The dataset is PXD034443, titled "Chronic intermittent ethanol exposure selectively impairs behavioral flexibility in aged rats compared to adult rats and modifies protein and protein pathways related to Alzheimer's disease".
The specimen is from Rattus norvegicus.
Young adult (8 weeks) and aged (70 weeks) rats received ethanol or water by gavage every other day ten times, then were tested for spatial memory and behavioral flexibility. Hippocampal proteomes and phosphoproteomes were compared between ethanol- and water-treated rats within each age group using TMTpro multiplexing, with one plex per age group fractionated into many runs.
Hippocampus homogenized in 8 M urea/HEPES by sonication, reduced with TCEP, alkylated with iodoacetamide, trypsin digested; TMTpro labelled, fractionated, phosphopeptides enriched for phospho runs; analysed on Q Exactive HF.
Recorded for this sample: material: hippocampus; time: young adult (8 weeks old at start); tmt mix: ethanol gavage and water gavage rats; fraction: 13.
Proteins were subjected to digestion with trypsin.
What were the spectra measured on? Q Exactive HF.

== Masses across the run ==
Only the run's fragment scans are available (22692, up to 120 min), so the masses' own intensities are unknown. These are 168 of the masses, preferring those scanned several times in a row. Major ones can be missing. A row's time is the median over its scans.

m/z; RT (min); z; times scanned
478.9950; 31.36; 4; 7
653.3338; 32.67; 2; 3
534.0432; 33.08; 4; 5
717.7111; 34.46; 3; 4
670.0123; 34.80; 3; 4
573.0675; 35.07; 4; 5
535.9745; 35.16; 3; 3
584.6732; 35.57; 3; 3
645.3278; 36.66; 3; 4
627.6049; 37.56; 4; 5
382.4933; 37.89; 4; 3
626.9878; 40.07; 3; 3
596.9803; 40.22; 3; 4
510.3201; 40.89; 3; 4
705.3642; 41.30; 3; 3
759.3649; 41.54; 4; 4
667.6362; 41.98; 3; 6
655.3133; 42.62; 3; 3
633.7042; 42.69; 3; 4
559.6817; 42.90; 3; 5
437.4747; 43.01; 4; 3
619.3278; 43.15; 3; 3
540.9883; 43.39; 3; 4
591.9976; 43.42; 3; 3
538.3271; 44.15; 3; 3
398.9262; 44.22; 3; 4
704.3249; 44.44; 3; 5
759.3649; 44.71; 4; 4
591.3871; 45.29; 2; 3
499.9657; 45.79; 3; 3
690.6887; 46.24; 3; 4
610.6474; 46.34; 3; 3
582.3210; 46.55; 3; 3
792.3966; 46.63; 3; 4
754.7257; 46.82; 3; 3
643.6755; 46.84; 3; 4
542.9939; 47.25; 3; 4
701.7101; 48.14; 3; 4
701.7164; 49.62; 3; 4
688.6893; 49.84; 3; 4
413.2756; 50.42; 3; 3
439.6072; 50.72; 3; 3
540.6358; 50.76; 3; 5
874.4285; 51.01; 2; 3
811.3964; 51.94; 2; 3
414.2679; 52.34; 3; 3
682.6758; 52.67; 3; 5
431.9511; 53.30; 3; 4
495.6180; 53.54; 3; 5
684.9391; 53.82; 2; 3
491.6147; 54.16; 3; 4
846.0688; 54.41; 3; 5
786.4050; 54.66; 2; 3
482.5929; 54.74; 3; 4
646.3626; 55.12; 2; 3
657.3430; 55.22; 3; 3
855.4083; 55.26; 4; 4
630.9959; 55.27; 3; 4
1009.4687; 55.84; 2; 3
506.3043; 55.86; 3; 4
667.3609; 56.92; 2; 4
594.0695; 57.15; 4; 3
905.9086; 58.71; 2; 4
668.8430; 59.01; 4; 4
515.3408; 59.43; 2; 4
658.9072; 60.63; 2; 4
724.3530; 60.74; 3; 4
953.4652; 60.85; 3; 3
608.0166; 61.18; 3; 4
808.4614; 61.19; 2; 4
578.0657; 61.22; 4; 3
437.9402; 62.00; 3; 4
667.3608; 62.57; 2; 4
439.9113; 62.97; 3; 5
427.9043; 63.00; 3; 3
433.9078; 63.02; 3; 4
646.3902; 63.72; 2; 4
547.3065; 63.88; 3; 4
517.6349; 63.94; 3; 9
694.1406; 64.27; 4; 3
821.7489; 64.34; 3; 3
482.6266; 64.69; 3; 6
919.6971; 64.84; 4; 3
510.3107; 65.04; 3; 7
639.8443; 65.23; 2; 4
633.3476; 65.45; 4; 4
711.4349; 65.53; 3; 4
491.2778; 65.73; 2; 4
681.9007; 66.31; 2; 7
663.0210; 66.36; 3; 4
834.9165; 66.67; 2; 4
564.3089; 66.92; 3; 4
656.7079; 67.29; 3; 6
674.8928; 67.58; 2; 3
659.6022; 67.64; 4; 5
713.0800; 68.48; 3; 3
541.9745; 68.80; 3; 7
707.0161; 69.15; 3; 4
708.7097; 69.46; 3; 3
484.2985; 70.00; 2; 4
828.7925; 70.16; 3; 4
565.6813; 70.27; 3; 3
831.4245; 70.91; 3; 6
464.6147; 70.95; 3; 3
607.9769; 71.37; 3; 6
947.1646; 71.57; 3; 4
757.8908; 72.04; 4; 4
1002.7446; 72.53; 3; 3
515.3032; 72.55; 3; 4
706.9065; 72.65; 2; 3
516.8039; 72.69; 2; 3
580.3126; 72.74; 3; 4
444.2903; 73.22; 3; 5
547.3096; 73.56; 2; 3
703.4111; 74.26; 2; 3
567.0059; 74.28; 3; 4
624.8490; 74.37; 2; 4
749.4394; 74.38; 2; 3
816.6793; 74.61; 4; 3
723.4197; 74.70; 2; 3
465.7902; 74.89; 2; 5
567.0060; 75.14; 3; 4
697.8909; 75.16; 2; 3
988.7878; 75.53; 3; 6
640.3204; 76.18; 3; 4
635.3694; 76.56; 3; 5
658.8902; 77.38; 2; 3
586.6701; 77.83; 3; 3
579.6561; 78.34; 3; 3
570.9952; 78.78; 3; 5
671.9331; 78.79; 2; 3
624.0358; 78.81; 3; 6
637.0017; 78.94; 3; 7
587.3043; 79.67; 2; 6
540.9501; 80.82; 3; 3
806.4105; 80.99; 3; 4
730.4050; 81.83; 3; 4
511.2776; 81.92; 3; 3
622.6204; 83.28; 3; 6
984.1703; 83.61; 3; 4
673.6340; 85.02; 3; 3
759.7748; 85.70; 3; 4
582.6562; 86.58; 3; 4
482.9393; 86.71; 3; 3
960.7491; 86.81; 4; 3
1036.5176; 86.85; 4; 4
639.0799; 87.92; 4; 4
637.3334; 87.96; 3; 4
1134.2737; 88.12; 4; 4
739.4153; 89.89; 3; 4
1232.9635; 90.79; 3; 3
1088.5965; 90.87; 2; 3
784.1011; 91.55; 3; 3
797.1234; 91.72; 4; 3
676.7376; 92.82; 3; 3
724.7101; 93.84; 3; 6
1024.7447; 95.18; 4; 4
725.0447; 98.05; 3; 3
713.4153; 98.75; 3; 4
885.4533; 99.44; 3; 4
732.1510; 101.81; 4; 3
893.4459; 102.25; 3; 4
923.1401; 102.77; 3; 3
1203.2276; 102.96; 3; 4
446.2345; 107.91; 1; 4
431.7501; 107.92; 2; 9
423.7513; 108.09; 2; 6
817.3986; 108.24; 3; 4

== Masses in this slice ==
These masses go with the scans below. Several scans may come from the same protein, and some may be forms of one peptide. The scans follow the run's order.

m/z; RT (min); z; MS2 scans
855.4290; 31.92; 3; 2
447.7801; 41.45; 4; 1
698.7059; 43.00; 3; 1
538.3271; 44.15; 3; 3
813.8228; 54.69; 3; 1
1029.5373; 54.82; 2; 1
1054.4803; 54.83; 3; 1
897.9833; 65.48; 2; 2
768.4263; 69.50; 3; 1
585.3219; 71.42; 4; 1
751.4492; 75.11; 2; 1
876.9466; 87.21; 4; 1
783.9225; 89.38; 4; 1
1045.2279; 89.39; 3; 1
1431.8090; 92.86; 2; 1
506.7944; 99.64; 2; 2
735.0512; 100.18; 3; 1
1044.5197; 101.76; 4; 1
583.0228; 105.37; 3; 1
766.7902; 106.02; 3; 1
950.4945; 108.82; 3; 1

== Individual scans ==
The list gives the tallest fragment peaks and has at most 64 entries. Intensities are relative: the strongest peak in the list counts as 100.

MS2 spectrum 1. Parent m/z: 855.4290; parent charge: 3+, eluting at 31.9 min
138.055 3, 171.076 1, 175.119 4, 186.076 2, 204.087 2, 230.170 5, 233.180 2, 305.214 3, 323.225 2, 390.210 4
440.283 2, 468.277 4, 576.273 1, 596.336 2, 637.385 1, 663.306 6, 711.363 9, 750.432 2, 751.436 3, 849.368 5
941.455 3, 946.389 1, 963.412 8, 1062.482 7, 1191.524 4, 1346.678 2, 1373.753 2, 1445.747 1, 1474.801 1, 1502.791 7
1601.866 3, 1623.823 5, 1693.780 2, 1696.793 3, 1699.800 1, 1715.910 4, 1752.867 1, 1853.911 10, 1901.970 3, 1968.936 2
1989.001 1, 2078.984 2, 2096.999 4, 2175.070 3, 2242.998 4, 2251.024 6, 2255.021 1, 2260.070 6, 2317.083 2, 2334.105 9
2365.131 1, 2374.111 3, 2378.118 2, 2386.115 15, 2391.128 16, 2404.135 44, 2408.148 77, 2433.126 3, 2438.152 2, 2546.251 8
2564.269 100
Proposed sequence: [TMTpro]-YQDTEK[TMTpro]EVNGESGESQR (99%)
Source protein: Apoptosis, caspase activation inhibitor (Predicted), isoform CRA_a (Aven, A6HP55)
Marked peaks: prec 2564.27; y(14) 1853.91; b(3) 711.36; y(9) 963.41; y(10) 1062.48; b(7) 1502.79; y(6) 663.31; y(12) 1623.82; y(8) 849.37; y(1) 175.12; b(1) 468.28; y(3) 390.21; y(11) 1191.52; b(9) 1715.91; y(16) 2097.00; b(11) 1901.97; b(8) 1601.87; tag ion 305.21; b(5) 941.46; b(14) 2175.07; b(6) 1373.75; b(2) 596.34; a(1) 440.28; y(15) 1968.94; y(16)-H2O 2078.98; y(5) 576.27; y(9)-NH3 946.39; y(13) 1752.87; a(7) 1474.80; b(12) 1989.00

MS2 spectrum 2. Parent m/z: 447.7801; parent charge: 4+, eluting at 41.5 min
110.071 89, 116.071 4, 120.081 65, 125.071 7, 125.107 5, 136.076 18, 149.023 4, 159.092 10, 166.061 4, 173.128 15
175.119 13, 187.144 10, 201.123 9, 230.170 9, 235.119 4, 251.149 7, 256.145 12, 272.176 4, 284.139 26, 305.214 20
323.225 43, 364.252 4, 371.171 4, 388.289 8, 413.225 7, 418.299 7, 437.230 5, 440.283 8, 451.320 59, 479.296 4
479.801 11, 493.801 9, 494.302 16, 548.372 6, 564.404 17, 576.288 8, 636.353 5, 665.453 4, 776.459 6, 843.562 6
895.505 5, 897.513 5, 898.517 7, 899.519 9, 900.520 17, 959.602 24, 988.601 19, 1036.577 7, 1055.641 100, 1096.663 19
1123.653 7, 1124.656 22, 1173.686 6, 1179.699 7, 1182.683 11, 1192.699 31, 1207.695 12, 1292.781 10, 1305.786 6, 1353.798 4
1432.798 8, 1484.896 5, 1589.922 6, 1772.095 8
Proposed sequence: [TMTpro]-LSDRPLHTLK[TMTpro] (99%)
Source protein: Retinoic acid induced 1 (Rai1, A0A0G2K4G0)
Marked peaks: imm(H) 110.07; y(1) 451.32; tag ion 305.21; y(2) 564.40; b(6)^2+ 493.80; b(1) 418.30; b(7) 1123.65; b(4) 776.46; y(3) 665.45

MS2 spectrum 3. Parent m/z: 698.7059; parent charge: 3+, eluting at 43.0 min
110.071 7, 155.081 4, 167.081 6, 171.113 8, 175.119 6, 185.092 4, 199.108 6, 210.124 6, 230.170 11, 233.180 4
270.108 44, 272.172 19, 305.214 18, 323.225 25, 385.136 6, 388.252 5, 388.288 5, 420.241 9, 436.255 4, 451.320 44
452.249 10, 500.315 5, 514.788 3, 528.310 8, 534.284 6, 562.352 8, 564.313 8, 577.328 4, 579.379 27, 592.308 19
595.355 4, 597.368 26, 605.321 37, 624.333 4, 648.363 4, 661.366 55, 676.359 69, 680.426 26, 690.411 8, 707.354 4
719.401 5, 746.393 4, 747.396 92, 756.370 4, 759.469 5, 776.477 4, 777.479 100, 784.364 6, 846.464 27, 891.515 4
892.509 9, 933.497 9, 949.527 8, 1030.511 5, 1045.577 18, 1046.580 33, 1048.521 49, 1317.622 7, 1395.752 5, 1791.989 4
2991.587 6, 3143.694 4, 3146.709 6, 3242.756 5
Proposed sequence: [TMTpro]-DGGAAAVSDPGDPTQK[TMTpro] (99%)
Source protein: Kinesin-like protein (Kifc2, A0A0G2K857)
Marked peaks: y(4) 777.48; b(6) 747.40; b(5) 676.36; b(9) 1048.52; y(1) 451.32; int(DPG) 270.11; b(4) 605.32; y(7) 1046.58; b(7) 846.46; y(2) 579.38; y(3) 680.43; tag ion 305.21; b(1) 420.24; b(8) 933.50; y(5) 892.51; int(AV) 171.11; y(6) 949.53; y(2)-NH3 562.35; b(12) 1317.62; int(PT) 199.11; b(3) 534.28; int(DPGD) 385.14; a(6) 719.40; b(9)-H2O 1030.51; y(4)-H2O 759.47; int(PG) 155.08; a(4) 577.33; a(5) 648.36; y(7)-H2O^2+ 514.79

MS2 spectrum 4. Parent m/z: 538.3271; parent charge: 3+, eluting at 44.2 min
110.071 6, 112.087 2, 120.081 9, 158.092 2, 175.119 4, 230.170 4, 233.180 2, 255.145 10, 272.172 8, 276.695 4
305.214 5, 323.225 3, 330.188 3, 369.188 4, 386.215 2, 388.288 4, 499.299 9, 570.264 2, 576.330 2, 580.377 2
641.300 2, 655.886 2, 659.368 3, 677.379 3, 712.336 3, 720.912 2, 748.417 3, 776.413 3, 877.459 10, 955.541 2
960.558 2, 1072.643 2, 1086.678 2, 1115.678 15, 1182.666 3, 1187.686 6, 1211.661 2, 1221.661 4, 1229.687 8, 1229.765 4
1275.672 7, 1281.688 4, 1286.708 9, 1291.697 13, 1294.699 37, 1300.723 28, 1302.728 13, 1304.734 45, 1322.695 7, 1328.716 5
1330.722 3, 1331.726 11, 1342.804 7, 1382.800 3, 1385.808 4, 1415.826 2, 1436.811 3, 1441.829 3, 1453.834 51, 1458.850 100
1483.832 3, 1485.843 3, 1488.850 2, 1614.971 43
Proposed sequence: [TMTpro]-K[TMTpro]TFEINPR (90%)
Source protein: Endoplasmin (Hsp90b1, Q66HD0)
Marked peaks: y(2)-NH3 255.15; imm(F) 120.08; y(4) 499.30; y(2) 272.17; tag ion 305.21; y(1) 175.12; y(3)-NH3 369.19; y(1)-NH3 158.09; imm(R-NH3) 112.09; y(3) 386.22

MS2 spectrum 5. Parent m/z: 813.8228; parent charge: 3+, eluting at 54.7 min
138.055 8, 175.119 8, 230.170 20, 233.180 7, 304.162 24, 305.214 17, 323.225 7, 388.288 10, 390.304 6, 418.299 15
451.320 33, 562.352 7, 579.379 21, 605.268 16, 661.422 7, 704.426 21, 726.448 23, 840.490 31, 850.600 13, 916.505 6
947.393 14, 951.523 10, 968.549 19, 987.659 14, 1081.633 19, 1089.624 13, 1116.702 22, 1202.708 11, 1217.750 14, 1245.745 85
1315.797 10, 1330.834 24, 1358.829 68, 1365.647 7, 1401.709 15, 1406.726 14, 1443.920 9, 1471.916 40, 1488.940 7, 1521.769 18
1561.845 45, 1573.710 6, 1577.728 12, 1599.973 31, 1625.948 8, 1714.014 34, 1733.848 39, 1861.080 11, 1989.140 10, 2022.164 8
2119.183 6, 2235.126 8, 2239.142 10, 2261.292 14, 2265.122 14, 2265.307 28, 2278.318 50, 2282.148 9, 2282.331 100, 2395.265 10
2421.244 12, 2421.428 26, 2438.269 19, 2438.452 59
Proposed sequence: [TMTpro]-IK[TMTpro]HEEILQNFQK[TMTpro] (99%)
Source protein: CAP-Gly domain-containing linker protein 1 (Clip1, Q9JK25)
Marked peaks: b(5) 1245.75; b(6) 1358.83; b(7) 1471.92; b(9) 1714.01; y(1) 451.32; b(8) 1599.97; y(4) 840.49; a(6) 1330.83; y(3) 726.45; b(4) 1116.70; y(2) 579.38; y(5) 968.55; y(6) 1081.63; tag ion 305.21; b(1) 418.30; a(5) 1217.75; b(3) 987.66; b(2) 850.60; b(10) 1861.08; y(5)-NH3 951.52; b(11) 1989.14; a(7) 1443.92; y(11) 2022.16; y(2)-NH3 562.35; a(1) 390.30

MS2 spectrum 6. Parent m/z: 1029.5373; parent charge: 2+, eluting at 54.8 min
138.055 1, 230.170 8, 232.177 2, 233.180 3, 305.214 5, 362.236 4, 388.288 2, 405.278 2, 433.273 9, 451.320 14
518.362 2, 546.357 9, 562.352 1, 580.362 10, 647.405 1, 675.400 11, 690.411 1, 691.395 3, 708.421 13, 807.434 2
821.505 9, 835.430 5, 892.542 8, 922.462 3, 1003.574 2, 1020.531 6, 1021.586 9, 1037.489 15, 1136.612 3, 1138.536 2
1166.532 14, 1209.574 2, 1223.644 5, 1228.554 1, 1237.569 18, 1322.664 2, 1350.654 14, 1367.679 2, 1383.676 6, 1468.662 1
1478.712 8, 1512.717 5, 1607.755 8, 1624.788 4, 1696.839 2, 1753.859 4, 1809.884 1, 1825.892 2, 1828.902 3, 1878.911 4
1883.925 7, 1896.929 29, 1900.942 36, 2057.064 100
Proposed sequence: [TMTpro]-GALEC[Carbamidomethyl]SDEALQEK[TMTpro] (99%)
Source protein: T-complex 11 like 1 (Tcp11l1, A0A8I5ZPS2)
Marked peaks: b(9) 1237.57; b(7) 1037.49; b(8) 1166.53; b(10) 1350.65; y(1) 451.32; y(3) 708.42; b(4) 675.40; y(2) 580.36; y(4) 821.51; b(3) 546.36; b(2) 433.27; y(6) 1021.59; b(11) 1478.71; y(5) 892.54; b(12) 1607.76; y(9) 1383.68; prec-H2O^2+ 1020.53; tag ion 305.21; b(5) 835.43; y(10) 1512.72; y(8) 1223.64; b(1) 362.24; y(7) 1136.61; y(3)-NH3 691.40; b(6) 922.46; a(9) 1209.57; a(8) 1138.54; a(2) 405.28; a(5) 807.43; a(3) 518.36; y(6)-H2O 1003.57; a(10) 1322.66; y(12) 1696.84; a(4) 647.41; y(3)-H2O 690.41; y(2)-H2O 562.35

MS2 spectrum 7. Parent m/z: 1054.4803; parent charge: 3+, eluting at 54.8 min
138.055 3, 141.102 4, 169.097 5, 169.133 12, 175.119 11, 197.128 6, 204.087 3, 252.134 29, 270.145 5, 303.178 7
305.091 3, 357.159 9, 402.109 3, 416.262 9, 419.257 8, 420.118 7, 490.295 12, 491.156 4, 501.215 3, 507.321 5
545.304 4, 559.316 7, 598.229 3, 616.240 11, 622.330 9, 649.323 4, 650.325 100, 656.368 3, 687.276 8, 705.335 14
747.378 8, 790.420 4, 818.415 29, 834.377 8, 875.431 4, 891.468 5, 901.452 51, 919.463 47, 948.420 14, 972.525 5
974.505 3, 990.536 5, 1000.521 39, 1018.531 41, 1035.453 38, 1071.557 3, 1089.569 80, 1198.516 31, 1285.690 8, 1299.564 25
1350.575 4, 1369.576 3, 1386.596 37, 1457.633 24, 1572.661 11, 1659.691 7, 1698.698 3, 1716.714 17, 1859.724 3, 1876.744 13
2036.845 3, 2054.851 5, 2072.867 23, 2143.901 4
Proposed sequence: [TMTpro]-NAC[Carbamidomethyl]PATVAPVC[Carbamidomethyl]GSDASTYSNEC[Carbamidomethyl]ELQR (99%)
Source protein: Agrin (Agrn, P25304)
Marked peaks: b(3) 650.33; b(8) 1089.57; b(6)-H2O 901.45; b(6) 919.46; b(7) 1018.53; b(7)-H2O 1000.52; y(8) 1035.45; y(11) 1386.60; y(9) 1198.52; int(PAT-H2O) 252.13; b(5) 818.42; y(10) 1299.56; y(12) 1457.63; y(18) 2072.87; y(15) 1716.71; y(5) 705.34; y(7) 948.42; y(16) 1876.74; b(2) 490.30; int(PV-CO) 169.13; y(1) 175.12; y(13) 1572.66; int(PVC[Carbamidomethyl]GSD) 616.24; int(PVC[Carbamidomethyl]) 357.16; y(3) 416.26; a(3) 622.33; y(6) 834.38; b(4) 747.38; b(10) 1285.69; b(1) 419.26; y(14) 1659.69; int(C[Carbamidomethyl]GSD) 420.12; y(2) 303.18; int(PV) 197.13; int(PAT) 270.15; int(PA) 169.10; a(7) 990.54; y(18)-H2O 2054.85; a(6) 891.47; a(5) 790.42; y(19) 2143.90; y(4) 545.30; int(PA-CO) 141.10; int(SNEC[Carbamidomethyl]) 491.16; b(8)-H2O 1071.56; y(15)-H2O 1698.70; y(16)-NH3 1859.72; int(C[Carbamidomethyl]GS) 305.09; y(11)-NH3 1369.58; int(PVC[Carbamidomethyl]GS) 501.22

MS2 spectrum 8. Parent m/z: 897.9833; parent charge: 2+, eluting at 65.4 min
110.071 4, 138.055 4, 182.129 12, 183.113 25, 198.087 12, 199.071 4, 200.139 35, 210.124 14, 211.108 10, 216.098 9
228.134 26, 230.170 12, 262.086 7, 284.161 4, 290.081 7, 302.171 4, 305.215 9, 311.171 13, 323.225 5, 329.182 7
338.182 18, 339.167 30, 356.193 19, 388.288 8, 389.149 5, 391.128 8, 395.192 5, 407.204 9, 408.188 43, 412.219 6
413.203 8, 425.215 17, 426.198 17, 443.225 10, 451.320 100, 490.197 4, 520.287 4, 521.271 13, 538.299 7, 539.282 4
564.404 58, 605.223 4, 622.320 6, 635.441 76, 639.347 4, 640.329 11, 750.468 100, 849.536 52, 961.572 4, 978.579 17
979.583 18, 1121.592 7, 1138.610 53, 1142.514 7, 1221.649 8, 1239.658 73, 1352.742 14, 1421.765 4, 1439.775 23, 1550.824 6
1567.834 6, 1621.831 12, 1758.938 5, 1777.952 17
Proposed sequence: QVQSLTC[Carbamidomethyl]EVDALK[TMTpro] (99%)
Source protein: Vimentin (Vim, P31000)
Marked peaks: y(1) 451.32; y(4) 750.47; y(3) 635.44; y(8) 1239.66; y(2) 564.40; y(7) 1138.61; y(5) 849.54; a(2) 200.14; b(3)-NH3 339.17; b(2) 228.13; y(10) 1439.78; b(3) 356.19; y(6) isotope 979.58; b(3)-H2O 338.18; b(4)-NH3 426.20; b(4)-H2O 425.22; y(6) 978.58; y(9) 1352.74; b(2)-H2O 210.12; int(QSL-H2O) 311.17; int(QS-H2O) 198.09; b(6)-NH3 640.33; b(2)-NH3 211.11; b(4) 443.23; tag ion 305.22; int(QS) 216.10; y(8)-H2O 1221.65; int(TC[Carbamidomethyl]E) 391.13; int(C[Carbamidomethyl]E) 290.08; b(5)-H2O 538.30; int(QSL) 329.18; int(TC[Carbamidomethyl]) 262.09; y(7)-NH3 1121.59; b(10)-H2O 1142.51; y(11) 1567.83; int(C[Carbamidomethyl]EV) 389.15; b(5)-NH3 539.28; y(10)-H2O 1421.77; int(SLT) 302.17; b(6)-H2O 639.35; int(SLT-H2O) 284.16; int(TC[Carbamidomethyl]EV) 490.20

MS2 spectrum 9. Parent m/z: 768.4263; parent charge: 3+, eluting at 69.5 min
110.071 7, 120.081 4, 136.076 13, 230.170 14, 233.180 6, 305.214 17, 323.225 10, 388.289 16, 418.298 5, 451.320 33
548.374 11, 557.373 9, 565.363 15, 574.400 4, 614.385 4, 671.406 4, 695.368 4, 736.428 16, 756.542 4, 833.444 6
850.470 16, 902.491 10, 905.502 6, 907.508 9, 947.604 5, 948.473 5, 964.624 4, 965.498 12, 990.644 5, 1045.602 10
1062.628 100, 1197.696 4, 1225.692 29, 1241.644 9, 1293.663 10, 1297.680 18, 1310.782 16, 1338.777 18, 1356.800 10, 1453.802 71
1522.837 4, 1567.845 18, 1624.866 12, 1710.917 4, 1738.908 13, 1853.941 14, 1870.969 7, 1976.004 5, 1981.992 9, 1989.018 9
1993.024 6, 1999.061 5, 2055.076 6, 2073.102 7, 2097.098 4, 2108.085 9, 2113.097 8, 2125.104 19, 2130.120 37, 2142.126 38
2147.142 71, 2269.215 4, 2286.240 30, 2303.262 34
Proposed sequence: [TMTpro]-LRPIYDYLDNGNNK[TMTpro] (99%)
Source protein: N-alpha-acetyltransferase 25, NatB auxiliary subunit (Naa25, Q6QI44)
Marked peaks: b(6) 1062.63; b(9) 1453.80; prec 2303.26; y(1) 451.32; b(7) 1225.69; b(8) 1338.78; b(10) 1567.85; tag ion 305.21; y(5) 850.47; y(4) 736.43; a(8) 1310.78; y(2) 565.36; b(12) 1738.91; imm(Y) 136.08; b(11) 1624.87; y(6) 965.50; b(6)-NH3 1045.60; y(8) 1241.64; b(2)-NH3 557.37; y(5)-NH3 833.44; y(6)-NH3 948.47; b(5) 947.60; b(1) 418.30; a(12) 1710.92; b(2) 574.40; a(7) 1197.70

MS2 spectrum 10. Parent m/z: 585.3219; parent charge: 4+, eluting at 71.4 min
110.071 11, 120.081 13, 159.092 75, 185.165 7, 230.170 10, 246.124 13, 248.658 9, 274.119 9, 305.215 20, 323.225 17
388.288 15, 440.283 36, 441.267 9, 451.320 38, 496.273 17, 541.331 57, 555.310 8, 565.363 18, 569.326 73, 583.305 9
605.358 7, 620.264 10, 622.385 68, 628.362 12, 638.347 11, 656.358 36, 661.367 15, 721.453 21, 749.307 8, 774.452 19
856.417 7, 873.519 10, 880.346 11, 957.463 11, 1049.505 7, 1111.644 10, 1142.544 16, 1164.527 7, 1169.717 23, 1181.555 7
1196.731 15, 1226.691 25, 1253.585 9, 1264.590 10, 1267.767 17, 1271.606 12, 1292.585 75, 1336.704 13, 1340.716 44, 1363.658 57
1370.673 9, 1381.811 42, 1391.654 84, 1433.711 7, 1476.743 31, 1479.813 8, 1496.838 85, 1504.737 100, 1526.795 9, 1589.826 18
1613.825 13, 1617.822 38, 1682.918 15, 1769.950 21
Proposed sequence: none found

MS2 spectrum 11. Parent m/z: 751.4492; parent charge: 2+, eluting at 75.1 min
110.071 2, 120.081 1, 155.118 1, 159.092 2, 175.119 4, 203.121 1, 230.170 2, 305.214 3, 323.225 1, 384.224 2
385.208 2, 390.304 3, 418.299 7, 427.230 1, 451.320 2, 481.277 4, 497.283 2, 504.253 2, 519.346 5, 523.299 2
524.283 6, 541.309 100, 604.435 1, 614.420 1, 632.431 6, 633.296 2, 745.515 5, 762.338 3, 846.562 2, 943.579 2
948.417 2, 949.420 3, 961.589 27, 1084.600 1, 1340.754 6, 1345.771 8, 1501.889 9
Proposed sequence: [TMTpro]-LTLLTDPPTAR (99%)
Source protein: Vacuolar protein sorting-associated protein 11 homolog (Vps11, D3ZTB4)
Marked peaks: y(5) 541.31; b(6) 961.59; prec 1501.89; b(1) 418.30; y(5)-NH3 524.28; b(3) 632.43; b(4) 745.52; b(2) 519.35; y(1) 175.12; tag ion 305.21; a(1) 390.30; b(6)-H2O 943.58; b(5) 846.56; y(5)-H2O 523.30; y(10) 1084.60; b(3)-H2O 614.42; y(4)-NH3 427.23; a(3) 604.44

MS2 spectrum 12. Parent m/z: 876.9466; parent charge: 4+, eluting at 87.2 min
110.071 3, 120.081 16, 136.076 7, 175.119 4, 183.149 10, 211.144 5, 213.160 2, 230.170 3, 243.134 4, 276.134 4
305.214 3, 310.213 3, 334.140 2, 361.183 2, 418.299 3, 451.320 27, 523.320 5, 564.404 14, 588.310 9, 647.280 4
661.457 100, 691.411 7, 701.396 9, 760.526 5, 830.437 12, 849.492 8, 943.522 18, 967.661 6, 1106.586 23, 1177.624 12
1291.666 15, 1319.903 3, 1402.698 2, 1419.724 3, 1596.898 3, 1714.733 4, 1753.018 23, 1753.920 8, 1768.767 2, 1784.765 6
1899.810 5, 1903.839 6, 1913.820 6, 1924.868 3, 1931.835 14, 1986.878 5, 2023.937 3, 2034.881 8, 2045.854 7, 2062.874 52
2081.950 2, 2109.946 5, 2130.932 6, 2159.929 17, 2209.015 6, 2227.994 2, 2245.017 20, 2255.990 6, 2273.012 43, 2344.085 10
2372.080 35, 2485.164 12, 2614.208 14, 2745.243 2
Proposed sequence: [TMTpro]-YGQC[Carbamidomethyl]SEIC[Carbamidomethyl]GSNHSFMPIVLEMVPLK[TMTpro] (99%)
Source protein: Cytochrome c oxidase subunit 2 (Mt-co2, Q5UAJ6)
Marked peaks: y(3) 661.46; b(15) 2062.87; b(17) 2273.01; b(18) 2372.08; y(1) 451.32; a(17) 2245.02; b(16) 2159.93; imm(F) 120.08; b(14) 1931.84; b(20) 2614.21; y(2) 564.40; b(19) 2485.16; a(18) 2344.09; int(PI-CO) 183.15; a(15) 2034.88; imm(Y) 136.08; b(15)-NH3 2045.85; b(14)-H2O 1913.82; a(14) 1903.84; b(17)-NH3 2255.99; b(13) 1784.77; y(4) 760.53; int(PI) 211.14; int(EI) 243.13; tag ion 305.21; imm(H) 110.07; int(PIV) 310.21; int(IV) 213.16; b(21) 2745.24

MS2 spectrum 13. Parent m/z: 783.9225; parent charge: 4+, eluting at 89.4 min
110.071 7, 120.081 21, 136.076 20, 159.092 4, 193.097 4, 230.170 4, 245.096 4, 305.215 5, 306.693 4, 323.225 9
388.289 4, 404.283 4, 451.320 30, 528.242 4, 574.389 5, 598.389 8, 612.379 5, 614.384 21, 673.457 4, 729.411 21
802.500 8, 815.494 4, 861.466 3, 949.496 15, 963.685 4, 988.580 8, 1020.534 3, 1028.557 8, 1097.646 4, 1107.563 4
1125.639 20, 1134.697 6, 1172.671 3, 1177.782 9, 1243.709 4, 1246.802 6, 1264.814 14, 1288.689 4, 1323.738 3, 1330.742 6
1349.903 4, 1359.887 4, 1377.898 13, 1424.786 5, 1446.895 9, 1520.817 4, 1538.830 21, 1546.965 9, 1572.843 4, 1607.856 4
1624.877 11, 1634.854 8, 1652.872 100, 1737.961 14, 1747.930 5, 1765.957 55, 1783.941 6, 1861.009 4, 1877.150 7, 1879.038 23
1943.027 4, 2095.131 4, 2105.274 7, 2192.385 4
Proposed sequence: [TMTpro]-VGLVEWHPTTNNILFSAGYDYK[TMTpro] (99%)
Source protein: Coronin (Coro2b, F1LMV9)
Marked peaks: b(12) 1652.87; b(13) 1765.96; y(1) 451.32; b(14) 1879.04; y(3) 729.41; y(2) 614.38; imm(F) 120.08; b(11) 1538.83; imm(Y) 136.08; b(7) 1125.64; y(5) 949.50; a(13) 1737.96; a(12) 1624.88; b(5) 802.50; b(12)-H2O 1634.85; b(6) 988.58; imm(H) 110.07; tag ion 305.22; b(3) 574.39; b(10) 1424.79; imm(W) 159.09; b(16)-H2O 2095.13; a(7) 1097.65; b(11)-H2O 1520.82; int(PTTNN) 528.24; y(7) 1107.56; b(1) 404.28; b(4) 673.46; b(9) 1323.74; y(6) 1020.53

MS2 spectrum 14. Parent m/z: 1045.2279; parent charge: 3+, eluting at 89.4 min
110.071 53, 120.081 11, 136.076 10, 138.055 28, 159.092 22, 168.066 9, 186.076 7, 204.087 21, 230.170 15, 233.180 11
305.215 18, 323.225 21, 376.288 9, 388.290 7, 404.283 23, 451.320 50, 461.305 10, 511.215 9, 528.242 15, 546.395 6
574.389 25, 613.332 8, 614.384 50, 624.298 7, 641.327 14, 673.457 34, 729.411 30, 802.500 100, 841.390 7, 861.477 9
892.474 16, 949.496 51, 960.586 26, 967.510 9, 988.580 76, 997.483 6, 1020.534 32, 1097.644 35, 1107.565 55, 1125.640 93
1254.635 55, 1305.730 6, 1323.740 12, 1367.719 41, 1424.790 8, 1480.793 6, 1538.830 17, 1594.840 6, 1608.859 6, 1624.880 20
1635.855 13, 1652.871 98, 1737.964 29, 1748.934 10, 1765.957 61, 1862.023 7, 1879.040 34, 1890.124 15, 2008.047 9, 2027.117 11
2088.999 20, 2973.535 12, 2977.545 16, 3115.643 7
Proposed sequence: [TMTpro]-VGLVEWHPTTNNILFSAGYDYK[TMTpro] as its M+1 isotope (99%)
Source protein: Coronin (Coro2b, F1LMV9)
Marked peaks: b(5) 802.50; b(12) 1652.87; b(7) 1125.64; b(6) 988.58; b(13) 1765.96; y(8) 1254.64; y(7) 1107.57; imm(H) 110.07; y(5) 949.50; y(1) 451.32; y(2) 614.38; y(9) 1367.72; a(7) 1097.64; b(14) 1879.04; b(4) 673.46; y(6) 1020.53; y(3) 729.41; a(13) 1737.96; a(6) 960.59; b(3) 574.39; b(1) 404.28; imm(W) 159.09; a(12) 1624.88; tag ion 305.22; b(11) 1538.83; y(4) 892.47; int(PTTNN) 528.24; int(PTTNNI) 641.33; b(12)-NH3 1635.86; b(9) 1323.74; imm(F) 120.08; imm(Y) 136.08; b(2) 461.31; b(13)-NH3 1748.93; a(1) 376.29; y(15) 2008.05; b(10) 1424.79; b(14)-NH3 1862.02; y(10) 1480.79; a(3) 546.40; y(11) 1594.84; b(9)-H2O 1305.73

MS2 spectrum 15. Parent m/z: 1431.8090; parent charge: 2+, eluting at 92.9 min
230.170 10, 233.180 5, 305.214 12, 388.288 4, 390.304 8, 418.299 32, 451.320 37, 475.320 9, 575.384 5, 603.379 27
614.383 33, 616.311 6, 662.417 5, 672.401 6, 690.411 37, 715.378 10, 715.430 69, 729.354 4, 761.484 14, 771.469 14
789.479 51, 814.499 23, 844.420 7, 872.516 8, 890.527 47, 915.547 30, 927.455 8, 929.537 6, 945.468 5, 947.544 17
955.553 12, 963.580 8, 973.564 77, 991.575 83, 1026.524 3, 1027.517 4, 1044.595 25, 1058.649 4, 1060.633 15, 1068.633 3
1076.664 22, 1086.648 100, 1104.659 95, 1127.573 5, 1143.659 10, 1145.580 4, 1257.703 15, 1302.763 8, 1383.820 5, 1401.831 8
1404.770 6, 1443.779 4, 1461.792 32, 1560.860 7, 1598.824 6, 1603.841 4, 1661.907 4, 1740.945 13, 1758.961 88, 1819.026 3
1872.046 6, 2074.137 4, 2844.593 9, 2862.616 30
Proposed sequence: [TMTpro]-LGQSVTTIPTVGFNVETVTYK[TMTpro] (99%)
Source protein: ADP-ribosylation factor 6 (Arf6, P62332)
Marked peaks: b(8)-H2O 1086.65; b(8) 1104.66; y(13) 1758.96; b(7) 991.58; b(7)-H2O 973.56; y(3) 715.43; b(5) 789.48; b(6) 890.53; y(1) 451.32; b(4) 690.41; y(2) 614.38; b(1) 418.30; y(10) 1461.79; y(5) 915.55; prec 2862.62; b(3) 603.38; y(6) 1044.60; y(4) 814.50; a(8) 1076.66; y(8) 1257.70; b(5)-H2O 771.47; a(5) 761.48; y(13)-H2O 1740.95; tag ion 305.21; y(7) 1143.66; b(2) 475.32; a(7) 963.58; b(6)-H2O 872.52; a(1) 390.30; b(11) 1401.83; b(10) 1302.76; y(11) 1560.86; y(9) 1404.77; b(4)-H2O 672.40; y(14) 1872.05; int(PTVGFN) 616.31; a(3) 575.38; b(11)-H2O 1383.82; a(4) 662.42; y(12) 1661.91; y(10)-H2O 1443.78; y(16) 2074.14; b(15) 1819.03

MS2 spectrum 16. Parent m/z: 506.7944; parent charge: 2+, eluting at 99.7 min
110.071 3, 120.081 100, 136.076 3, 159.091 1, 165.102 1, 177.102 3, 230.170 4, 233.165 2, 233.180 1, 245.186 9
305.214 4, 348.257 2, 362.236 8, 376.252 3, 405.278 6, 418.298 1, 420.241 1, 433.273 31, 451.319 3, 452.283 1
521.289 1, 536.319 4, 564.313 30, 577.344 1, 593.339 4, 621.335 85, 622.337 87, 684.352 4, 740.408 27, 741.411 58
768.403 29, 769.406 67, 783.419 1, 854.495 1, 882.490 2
Proposed sequence: [TMTpro]-GAMGFIL (45%); else [TMTpro]-GAMGFLL (45%)
Source protein: Ras-related protein Rab-3A (Rab3a, P63012) (or a close relative)
Marked peaks (top candidate): imm(F) 120.08; b(4) 621.34; b(2) 433.27; b(3) 564.31; b(5) 768.40; a(5) 740.41; y(2) 245.19; b(1) 362.24; a(2) 405.28; a(4) 593.34; a(3) 536.32; tag ion 305.21

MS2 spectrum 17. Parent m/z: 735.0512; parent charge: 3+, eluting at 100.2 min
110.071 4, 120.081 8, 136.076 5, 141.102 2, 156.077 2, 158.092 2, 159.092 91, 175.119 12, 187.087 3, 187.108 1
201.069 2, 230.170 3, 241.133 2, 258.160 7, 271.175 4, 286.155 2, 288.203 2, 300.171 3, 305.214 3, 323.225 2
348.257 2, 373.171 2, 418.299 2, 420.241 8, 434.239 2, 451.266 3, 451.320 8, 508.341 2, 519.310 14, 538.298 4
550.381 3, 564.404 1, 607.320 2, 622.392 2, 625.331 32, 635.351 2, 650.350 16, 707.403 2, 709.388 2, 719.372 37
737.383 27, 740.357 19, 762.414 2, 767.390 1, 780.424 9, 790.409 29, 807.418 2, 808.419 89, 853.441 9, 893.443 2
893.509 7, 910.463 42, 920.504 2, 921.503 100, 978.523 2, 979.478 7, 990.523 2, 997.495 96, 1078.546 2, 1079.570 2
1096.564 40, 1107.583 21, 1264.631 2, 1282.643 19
Proposed sequence: [TMTpro]-DVMSALWVSGLDSSYLR (99%)
Source protein: Gigaxonin (Gan, A6IZH1)
Marked peaks: b(6) 921.50; y(9) 997.50; imm(W) 159.09; b(5) 808.42; y(8) 910.46; y(10) 1096.56; b(4)-H2O 719.37; y(5) 625.33; b(5)-H2O 790.41; b(4) 737.38; b(7) 1107.58; y(6) 740.36; y(11) 1282.64; b(3) 650.35; b(2) 519.31; y(1) 175.12; y(7) 853.44; a(5) 780.42; b(1) 420.24; int(WV-CO) 258.16; a(6) 893.51; y(9)-H2O 979.48; imm(Y) 136.08; y(4) 538.30; y(2)-NH3 271.18; tag ion 305.21; int(LW) 300.17; y(3) 451.27; y(2) 288.20; int(SGLD) 373.17; y(3)-NH3 434.24; y(10)-H2O 1078.55; int(WV) 286.16; a(4) 709.39; y(11)-H2O 1264.63; y(8)-NH3 893.44; y(5)-H2O 607.32; y(1)-NH3 158.09; int(VS) 187.11

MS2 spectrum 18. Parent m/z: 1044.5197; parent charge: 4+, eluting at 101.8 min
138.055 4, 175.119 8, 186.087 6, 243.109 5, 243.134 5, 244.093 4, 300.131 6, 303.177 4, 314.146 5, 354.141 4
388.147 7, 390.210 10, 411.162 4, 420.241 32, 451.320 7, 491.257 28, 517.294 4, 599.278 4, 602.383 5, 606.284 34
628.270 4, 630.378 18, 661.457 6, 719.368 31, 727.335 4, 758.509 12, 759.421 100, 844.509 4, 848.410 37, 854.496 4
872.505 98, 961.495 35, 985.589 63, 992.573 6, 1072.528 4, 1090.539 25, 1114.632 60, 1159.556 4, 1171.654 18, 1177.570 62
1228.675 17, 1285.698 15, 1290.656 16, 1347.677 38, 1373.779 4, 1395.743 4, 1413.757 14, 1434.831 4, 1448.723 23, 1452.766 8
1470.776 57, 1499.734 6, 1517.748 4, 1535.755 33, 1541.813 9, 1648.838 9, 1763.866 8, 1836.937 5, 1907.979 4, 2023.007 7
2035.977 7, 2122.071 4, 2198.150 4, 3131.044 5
Proposed sequence: [TMTpro]-DPLELLEGGGQGAGGAQADVGSQDLSTGLSELEIN[Deamidated]TSQR (99%)
Source protein: Protein phosphatase 1F (Ppm1f, Q9WVR7)
Marked peaks: b(4) 759.42; b(5) 872.51; b(6) 985.59; y(10) 1177.57; b(7) 1114.63; b(12) 1470.78; y(12) 1347.68; y(7) 848.41; y(8) 961.50; y(5) 606.28; y(14) 1535.76; b(1) 420.24; y(6) 719.37; y(4) 491.26; y(9) 1090.54; y(13) 1448.72; b(3) 630.38; b(8) 1171.65; b(9) 1228.68; y(11) 1290.66; b(10) 1285.70; b(11) 1413.76; y(3) 390.21; b(13) 1541.81; y(15) 1648.84; y(1) 175.12; b(12)-H2O 1452.77; y(16) 1763.87; y(19) 2035.98; int(GSQD) 388.15; b(19)-H2O 2023.01; int(GQ) 186.09; int(GGGQ) 300.13; int(GQGA) 314.15; int(LE) 243.13; a(3) 602.38; b(17)-H2O 1836.94; int(GGQ) 243.11; b(2) 517.29; y(10)-H2O 1159.56; b(18)-H2O 1907.98; int(QD) 244.09; b(5)-H2O 854.50; y(14)-H2O 1517.75; y(9)-H2O 1072.53; b(11)-H2O 1395.74; a(5) 844.51; y(2) 303.18; b(20)-H2O 2122.07

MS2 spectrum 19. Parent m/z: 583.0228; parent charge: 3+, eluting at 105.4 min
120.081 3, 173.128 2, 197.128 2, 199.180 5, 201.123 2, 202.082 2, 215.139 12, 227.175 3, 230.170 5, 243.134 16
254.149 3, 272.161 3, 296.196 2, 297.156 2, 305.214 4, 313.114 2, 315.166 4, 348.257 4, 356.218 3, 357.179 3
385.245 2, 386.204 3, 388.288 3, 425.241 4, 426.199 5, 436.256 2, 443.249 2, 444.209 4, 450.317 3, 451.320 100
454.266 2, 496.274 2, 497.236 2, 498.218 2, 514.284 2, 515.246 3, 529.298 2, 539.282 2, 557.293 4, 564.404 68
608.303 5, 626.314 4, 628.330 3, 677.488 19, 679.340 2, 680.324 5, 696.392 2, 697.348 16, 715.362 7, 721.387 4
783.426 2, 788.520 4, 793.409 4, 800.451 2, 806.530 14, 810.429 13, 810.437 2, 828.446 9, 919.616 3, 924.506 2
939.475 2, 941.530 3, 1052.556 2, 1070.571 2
Proposed sequence: IENSLASLLELLK[TMTpro] (99%)
Source protein: N-alpha-acetyltransferase 25, NatB auxiliary subunit (Naa25, Q6QI44)
Marked peaks: y(1) 451.32; y(2) 564.40; y(3) 677.49; b(2) 243.13; b(7)-H2O 697.35; y(4) 806.53; a(2) 215.14; b(8) 828.45; b(7) 715.36; int(LL-CO) 199.18; b(4)-H2O 426.20; b(4) 444.21; tag ion 305.21; b(5) 557.29; int(NSL) 315.17; y(4)-H2O 788.52; int(SLA-H2O) 254.15; b(3) 357.18; y(5) 919.62; int(LLE) 356.22; int(LL) 227.18; b(9) 941.53; b(6) 628.33; int(NSLA) 386.20; int(SLA) 272.16; int(SL) 201.12; b(5)-H2O 539.28; a(5) 529.30; int(SLLE) 443.25; int(SL-CO) 173.13; int(NS) 202.08; b(10)-H2O 1052.56; b(9)-NH3 924.51; b(10) 1070.57; b(8)-H2O 810.44; int(LASL) 385.25; int(NSL-H2O) 297.16; a(8) 800.45

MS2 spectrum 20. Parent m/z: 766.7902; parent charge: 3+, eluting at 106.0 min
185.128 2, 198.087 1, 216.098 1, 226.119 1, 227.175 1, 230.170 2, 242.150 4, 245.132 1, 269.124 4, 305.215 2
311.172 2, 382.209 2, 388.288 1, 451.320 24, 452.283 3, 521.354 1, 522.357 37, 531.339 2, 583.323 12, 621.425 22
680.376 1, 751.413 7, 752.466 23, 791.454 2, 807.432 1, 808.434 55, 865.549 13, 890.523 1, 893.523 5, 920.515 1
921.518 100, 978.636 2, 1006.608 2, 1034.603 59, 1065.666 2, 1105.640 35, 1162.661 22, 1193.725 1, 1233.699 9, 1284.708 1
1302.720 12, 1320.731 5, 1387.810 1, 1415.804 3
Proposed sequence: [TMTpro]-FMPAGLIAGASLLMVAK[TMTpro] (99%)
Source protein: Transmembrane protein 14C (Tmem14c, F7FLK4)
Marked peaks: b(6) 921.52; b(7) 1034.60; b(5) 808.43; y(2) 522.36; b(8) 1105.64; y(1) 451.32; y(4) 752.47; b(9) 1162.66; y(3) 621.43; y(5) 865.55; b(2) 583.32; b(11)-H2O 1302.72; b(10) 1233.70; b(4) 751.41; b(11) 1320.73; a(6) 893.52; int(AGL) 242.15; b(1) 452.28; b(12)-H2O 1415.80; y(7) 1065.67; y(6) 978.64; tag ion 305.22; a(7) 1006.61; int(IA) 185.13; b(3) 680.38; int(GAS-H2O) 198.09; int(PAG) 226.12; int(LM) 245.13; int(GAS) 216.10; y(9) 1193.73; int(LI) 227.18

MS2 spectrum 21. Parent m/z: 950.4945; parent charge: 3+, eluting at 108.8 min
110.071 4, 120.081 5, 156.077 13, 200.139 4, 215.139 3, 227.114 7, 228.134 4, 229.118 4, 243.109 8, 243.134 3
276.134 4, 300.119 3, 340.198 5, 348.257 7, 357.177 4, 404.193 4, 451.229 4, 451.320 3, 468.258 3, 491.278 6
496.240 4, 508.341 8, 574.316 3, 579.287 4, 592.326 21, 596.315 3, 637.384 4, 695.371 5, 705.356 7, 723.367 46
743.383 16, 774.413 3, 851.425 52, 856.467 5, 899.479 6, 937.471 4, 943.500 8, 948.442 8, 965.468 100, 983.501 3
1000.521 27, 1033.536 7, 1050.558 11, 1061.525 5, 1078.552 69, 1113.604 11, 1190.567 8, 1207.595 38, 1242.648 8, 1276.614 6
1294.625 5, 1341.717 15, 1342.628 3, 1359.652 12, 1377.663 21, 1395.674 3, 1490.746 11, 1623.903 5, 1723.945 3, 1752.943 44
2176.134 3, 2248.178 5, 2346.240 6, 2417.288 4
Proposed sequence: [TMTpro]-ADTMQNIESTIVELGSIFQQLAH (99%)
Source protein: Syntaxin-5 (Stx5, Q08851)
Marked peaks: b(6) 965.47; b(7) 1078.55; b(5) 851.43; b(4) 723.37; b(8) 1207.60; y(9) 1000.52; b(3) 592.33; b(10)-H2O 1377.66; y(6) 743.38; y(12) 1341.72; y(1) 156.08; b(11)-H2O 1490.75; y(10) 1113.60; a(7) 1050.56; int(QN) 243.11; y(8) 943.50; b(6)-NH3 948.44; y(11) 1242.65; b(8)-NH3 1190.57; y(2) 227.11; b(4)-H2O 705.36; a(1) 348.26; b(2) 491.28; b(9)-H2O 1276.61; a(4) 695.37; imm(F) 120.08; y(7) 856.47; y(3) 340.20; b(9) 1294.63; b(7)-NH3 1061.53; int(VE) 229.12; int(NIE) 357.18; int(NI-CO) 200.14; int(FQ) 276.13; imm(H) 110.07; y(5)-NH3 579.29; y(4)-NH3 451.23; int(FQQ) 404.19; a(6) 937.47; int(NI) 228.13; int(IE) 243.13; y(4) 468.26; int(TI) 215.14; y(5) 596.32; b(10) 1395.67; y(9)-NH3 983.50; b(3)-H2O 574.32

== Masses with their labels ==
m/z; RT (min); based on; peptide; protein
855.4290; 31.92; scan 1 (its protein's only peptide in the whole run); [TMTpro]-YQDTEK[TMTpro]EVNGESGESQR; Aven (rests on one peptide)
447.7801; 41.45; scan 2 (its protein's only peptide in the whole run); [TMTpro]-LSDRPLHTLK[TMTpro]; Rai1 (rests on one peptide)
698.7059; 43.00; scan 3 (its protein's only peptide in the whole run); [TMTpro]-DGGAAAVSDPGDPTQK[TMTpro]; Kifc2 (rests on one peptide)
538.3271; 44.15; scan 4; [TMTpro]-K[TMTpro]TFEINPR; Hsp90b1
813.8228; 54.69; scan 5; [TMTpro]-IK[TMTpro]HEEILQNFQK[TMTpro]; Clip1
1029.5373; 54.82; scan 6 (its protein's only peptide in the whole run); [TMTpro]-GALEC[Carbamidomethyl]SDEALQEK[TMTpro]; Tcp11l1 (rests on one peptide)
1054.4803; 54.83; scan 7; [TMTpro]-NAC[Carbamidomethyl]PATVAPVC[Carbamidomethyl]GSDASTYSNEC[Carbamidomethyl]ELQR; Agrn
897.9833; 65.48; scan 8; QVQSLTC[Carbamidomethyl]EVDALK[TMTpro]; Vim
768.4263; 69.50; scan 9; [TMTpro]-LRPIYDYLDNGNNK[TMTpro]; Naa25
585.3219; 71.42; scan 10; unknown; -
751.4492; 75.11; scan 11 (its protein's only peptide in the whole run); [TMTpro]-LTLLTDPPTAR; Vps11 (rests on one peptide)
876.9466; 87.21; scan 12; [TMTpro]-YGQC[Carbamidomethyl]SEIC[Carbamidomethyl]GSNHSFMPIVLEMVPLK[TMTpro]; Mt-co2
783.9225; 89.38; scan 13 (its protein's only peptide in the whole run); [TMTpro]-VGLVEWHPTTNNILFSAGYDYK[TMTpro]; Coro2b (rests on one peptide)
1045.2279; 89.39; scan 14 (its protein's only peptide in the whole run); [TMTpro]-VGLVEWHPTTNNILFSAGYDYK[TMTpro] as its M+1 isotope; Coro2b (rests on one peptide)
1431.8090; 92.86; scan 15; [TMTpro]-LGQSVTTIPTVGFNVETVTYK[TMTpro]; Arf6
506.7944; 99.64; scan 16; [TMTpro]-GAMGFIL (I or L uncertain); Rab3a (or a close relative)
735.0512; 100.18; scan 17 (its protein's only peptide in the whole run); [TMTpro]-DVMSALWVSGLDSSYLR; Gan (rests on one peptide)
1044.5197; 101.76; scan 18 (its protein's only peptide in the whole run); [TMTpro]-DPLELLEGGGQGAGGAQADVGSQDLSTGLSELEIN[Deamidated]TSQR; Ppm1f (rests on one peptide)
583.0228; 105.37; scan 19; IENSLASLLELLK[TMTpro]; Naa25
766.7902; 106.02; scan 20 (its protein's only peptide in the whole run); [TMTpro]-FMPAGLIAGASLLMVAK[TMTpro]; Tmem14c (rests on one peptide)
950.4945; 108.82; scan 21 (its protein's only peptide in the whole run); [TMTpro]-ADTMQNIESTIVELGSIFQQLAH; Stx5 (rests on one peptide)

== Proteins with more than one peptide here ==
- Scans 9 and 19: 2 peptides of N-alpha-acetyltransferase 25, NatB auxiliary subunit (Naa25, Q6QI44). These scans cover residues 15-28 and 801-813 of its 970 residues.